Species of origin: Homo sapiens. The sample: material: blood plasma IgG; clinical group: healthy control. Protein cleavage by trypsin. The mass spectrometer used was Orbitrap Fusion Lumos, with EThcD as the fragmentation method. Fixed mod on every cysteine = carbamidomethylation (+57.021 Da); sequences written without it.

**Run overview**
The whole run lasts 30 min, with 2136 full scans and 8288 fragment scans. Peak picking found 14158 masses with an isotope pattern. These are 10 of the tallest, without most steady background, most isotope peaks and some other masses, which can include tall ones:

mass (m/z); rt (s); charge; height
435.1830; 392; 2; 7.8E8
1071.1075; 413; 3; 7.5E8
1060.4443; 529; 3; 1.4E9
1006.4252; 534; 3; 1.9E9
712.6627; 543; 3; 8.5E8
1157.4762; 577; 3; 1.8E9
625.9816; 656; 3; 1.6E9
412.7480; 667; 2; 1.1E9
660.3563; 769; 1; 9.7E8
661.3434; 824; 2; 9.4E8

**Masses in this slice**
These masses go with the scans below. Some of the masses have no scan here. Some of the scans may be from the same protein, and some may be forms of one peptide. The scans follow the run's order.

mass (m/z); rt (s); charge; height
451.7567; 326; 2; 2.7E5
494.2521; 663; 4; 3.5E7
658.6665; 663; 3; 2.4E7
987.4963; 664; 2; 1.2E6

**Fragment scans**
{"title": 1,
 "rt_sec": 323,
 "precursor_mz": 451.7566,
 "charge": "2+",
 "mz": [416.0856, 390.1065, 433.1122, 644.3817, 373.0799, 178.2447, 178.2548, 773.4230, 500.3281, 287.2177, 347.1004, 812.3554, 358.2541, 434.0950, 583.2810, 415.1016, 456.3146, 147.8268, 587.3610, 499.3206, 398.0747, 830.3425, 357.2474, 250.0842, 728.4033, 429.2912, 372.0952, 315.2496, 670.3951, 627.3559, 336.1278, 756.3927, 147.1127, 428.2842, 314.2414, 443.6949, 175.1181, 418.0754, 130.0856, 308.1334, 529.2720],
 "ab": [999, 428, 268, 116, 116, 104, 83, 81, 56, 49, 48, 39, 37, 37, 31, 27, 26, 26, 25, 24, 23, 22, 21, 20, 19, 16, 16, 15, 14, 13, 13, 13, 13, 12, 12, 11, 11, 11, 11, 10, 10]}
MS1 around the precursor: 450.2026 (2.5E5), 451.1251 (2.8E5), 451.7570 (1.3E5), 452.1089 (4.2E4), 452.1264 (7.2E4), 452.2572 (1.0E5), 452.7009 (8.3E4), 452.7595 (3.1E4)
Possible identities:
#1 RLAAASGEK (0.98)
Peak annotations:
ion	m/z
y1	147.1127
b7	627.3559
b8	756.3927
c2	287.2177
c3	358.2541
c4	429.2912
c5	500.3281
c6	587.3610
c7	644.3817
c8	773.4230
y1-NH3	130.0856
c3-H	357.2474
c4-H	428.2842
c5-H	499.3206
a8	728.4033

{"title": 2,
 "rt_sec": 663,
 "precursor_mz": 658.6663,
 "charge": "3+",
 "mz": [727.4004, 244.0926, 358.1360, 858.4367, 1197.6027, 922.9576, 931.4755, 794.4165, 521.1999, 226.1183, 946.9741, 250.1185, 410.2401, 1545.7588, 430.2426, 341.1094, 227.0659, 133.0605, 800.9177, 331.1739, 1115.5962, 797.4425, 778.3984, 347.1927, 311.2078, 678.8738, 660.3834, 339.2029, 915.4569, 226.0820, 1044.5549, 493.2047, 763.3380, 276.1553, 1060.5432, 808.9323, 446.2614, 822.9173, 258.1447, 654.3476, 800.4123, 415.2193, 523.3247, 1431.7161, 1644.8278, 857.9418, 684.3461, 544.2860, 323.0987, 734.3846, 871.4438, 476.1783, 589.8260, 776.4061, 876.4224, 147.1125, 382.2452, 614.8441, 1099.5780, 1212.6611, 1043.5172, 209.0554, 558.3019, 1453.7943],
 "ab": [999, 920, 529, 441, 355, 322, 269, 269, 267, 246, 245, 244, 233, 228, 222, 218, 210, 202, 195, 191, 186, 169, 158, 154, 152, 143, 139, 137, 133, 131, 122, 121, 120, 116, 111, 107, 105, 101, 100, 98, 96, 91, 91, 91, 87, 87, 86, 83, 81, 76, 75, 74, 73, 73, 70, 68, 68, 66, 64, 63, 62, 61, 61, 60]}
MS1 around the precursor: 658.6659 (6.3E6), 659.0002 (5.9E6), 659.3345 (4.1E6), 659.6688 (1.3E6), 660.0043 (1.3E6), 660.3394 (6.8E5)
Possible identities:
#1 DQNYPGAIAIHHPNVAEK (0.99)
Peak annotations:
ion	m/z
y1	147.1125
y2	276.1553
y3	347.1927
y4	446.2614
y7	794.4165
y8	931.4755
y9	1044.5549
y10	1115.5962
y10(2+)	558.3019
y11(2+)	614.8441
y13(2+)	678.8738
y14	1453.7943
y14(2+)	727.4004
y15(2+)	808.9323
z3	331.1739
z4	430.2426
z5	544.2860
z7	778.3984
z8	915.4569
z10	1099.5780
z11	1212.6611
z15(2+)	800.9177
z16(2+)	857.9418
b2	244.0926
b3	358.1360
b4	521.1999
b10	1043.5172
c1	133.0605
c7	763.3380
c8	876.4224
c10	1060.5432
c11	1197.6027
c13	1431.7161
c14	1545.7588
c15	1644.8278
c15(2+)	822.9173
c16(2+)	858.4367
c17(2+)	922.9576
y2-H2O	258.1447
y7-H2O	776.4061
y15-NH3(2+)	800.4123
b2-H2O	226.0820
b2-NH3	227.0659
b3-NH3	341.1094
a4	493.2047
internal PGA	226.1183
internal PGAI	339.2029
internal PGAIA	410.2401
internal PGAIAI	523.3247

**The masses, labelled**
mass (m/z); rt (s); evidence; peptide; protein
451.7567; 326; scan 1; RLAAASGEK; Protease 1 (P15636) of Achromobacter lyticus, a contaminant
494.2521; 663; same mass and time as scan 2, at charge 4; DQNYPGAIAIHHPNVAEK; Protease 1 (P15636) of Achromobacter lyticus, a contaminant
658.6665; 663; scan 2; DQNYPGAIAIHHPNVAEK; Protease 1 (P15636) of Achromobacter lyticus, a contaminant
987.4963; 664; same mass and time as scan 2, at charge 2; DQNYPGAIAIHHPNVAEK; Protease 1 (P15636) of Achromobacter lyticus, a contaminant

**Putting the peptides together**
- Scans 1 and 2: 2 peptides of Protease 1 (P15636, Achromobacter lyticus), a common contaminant. These scans cover residues 197-205 and 343-360 of its 653 residues.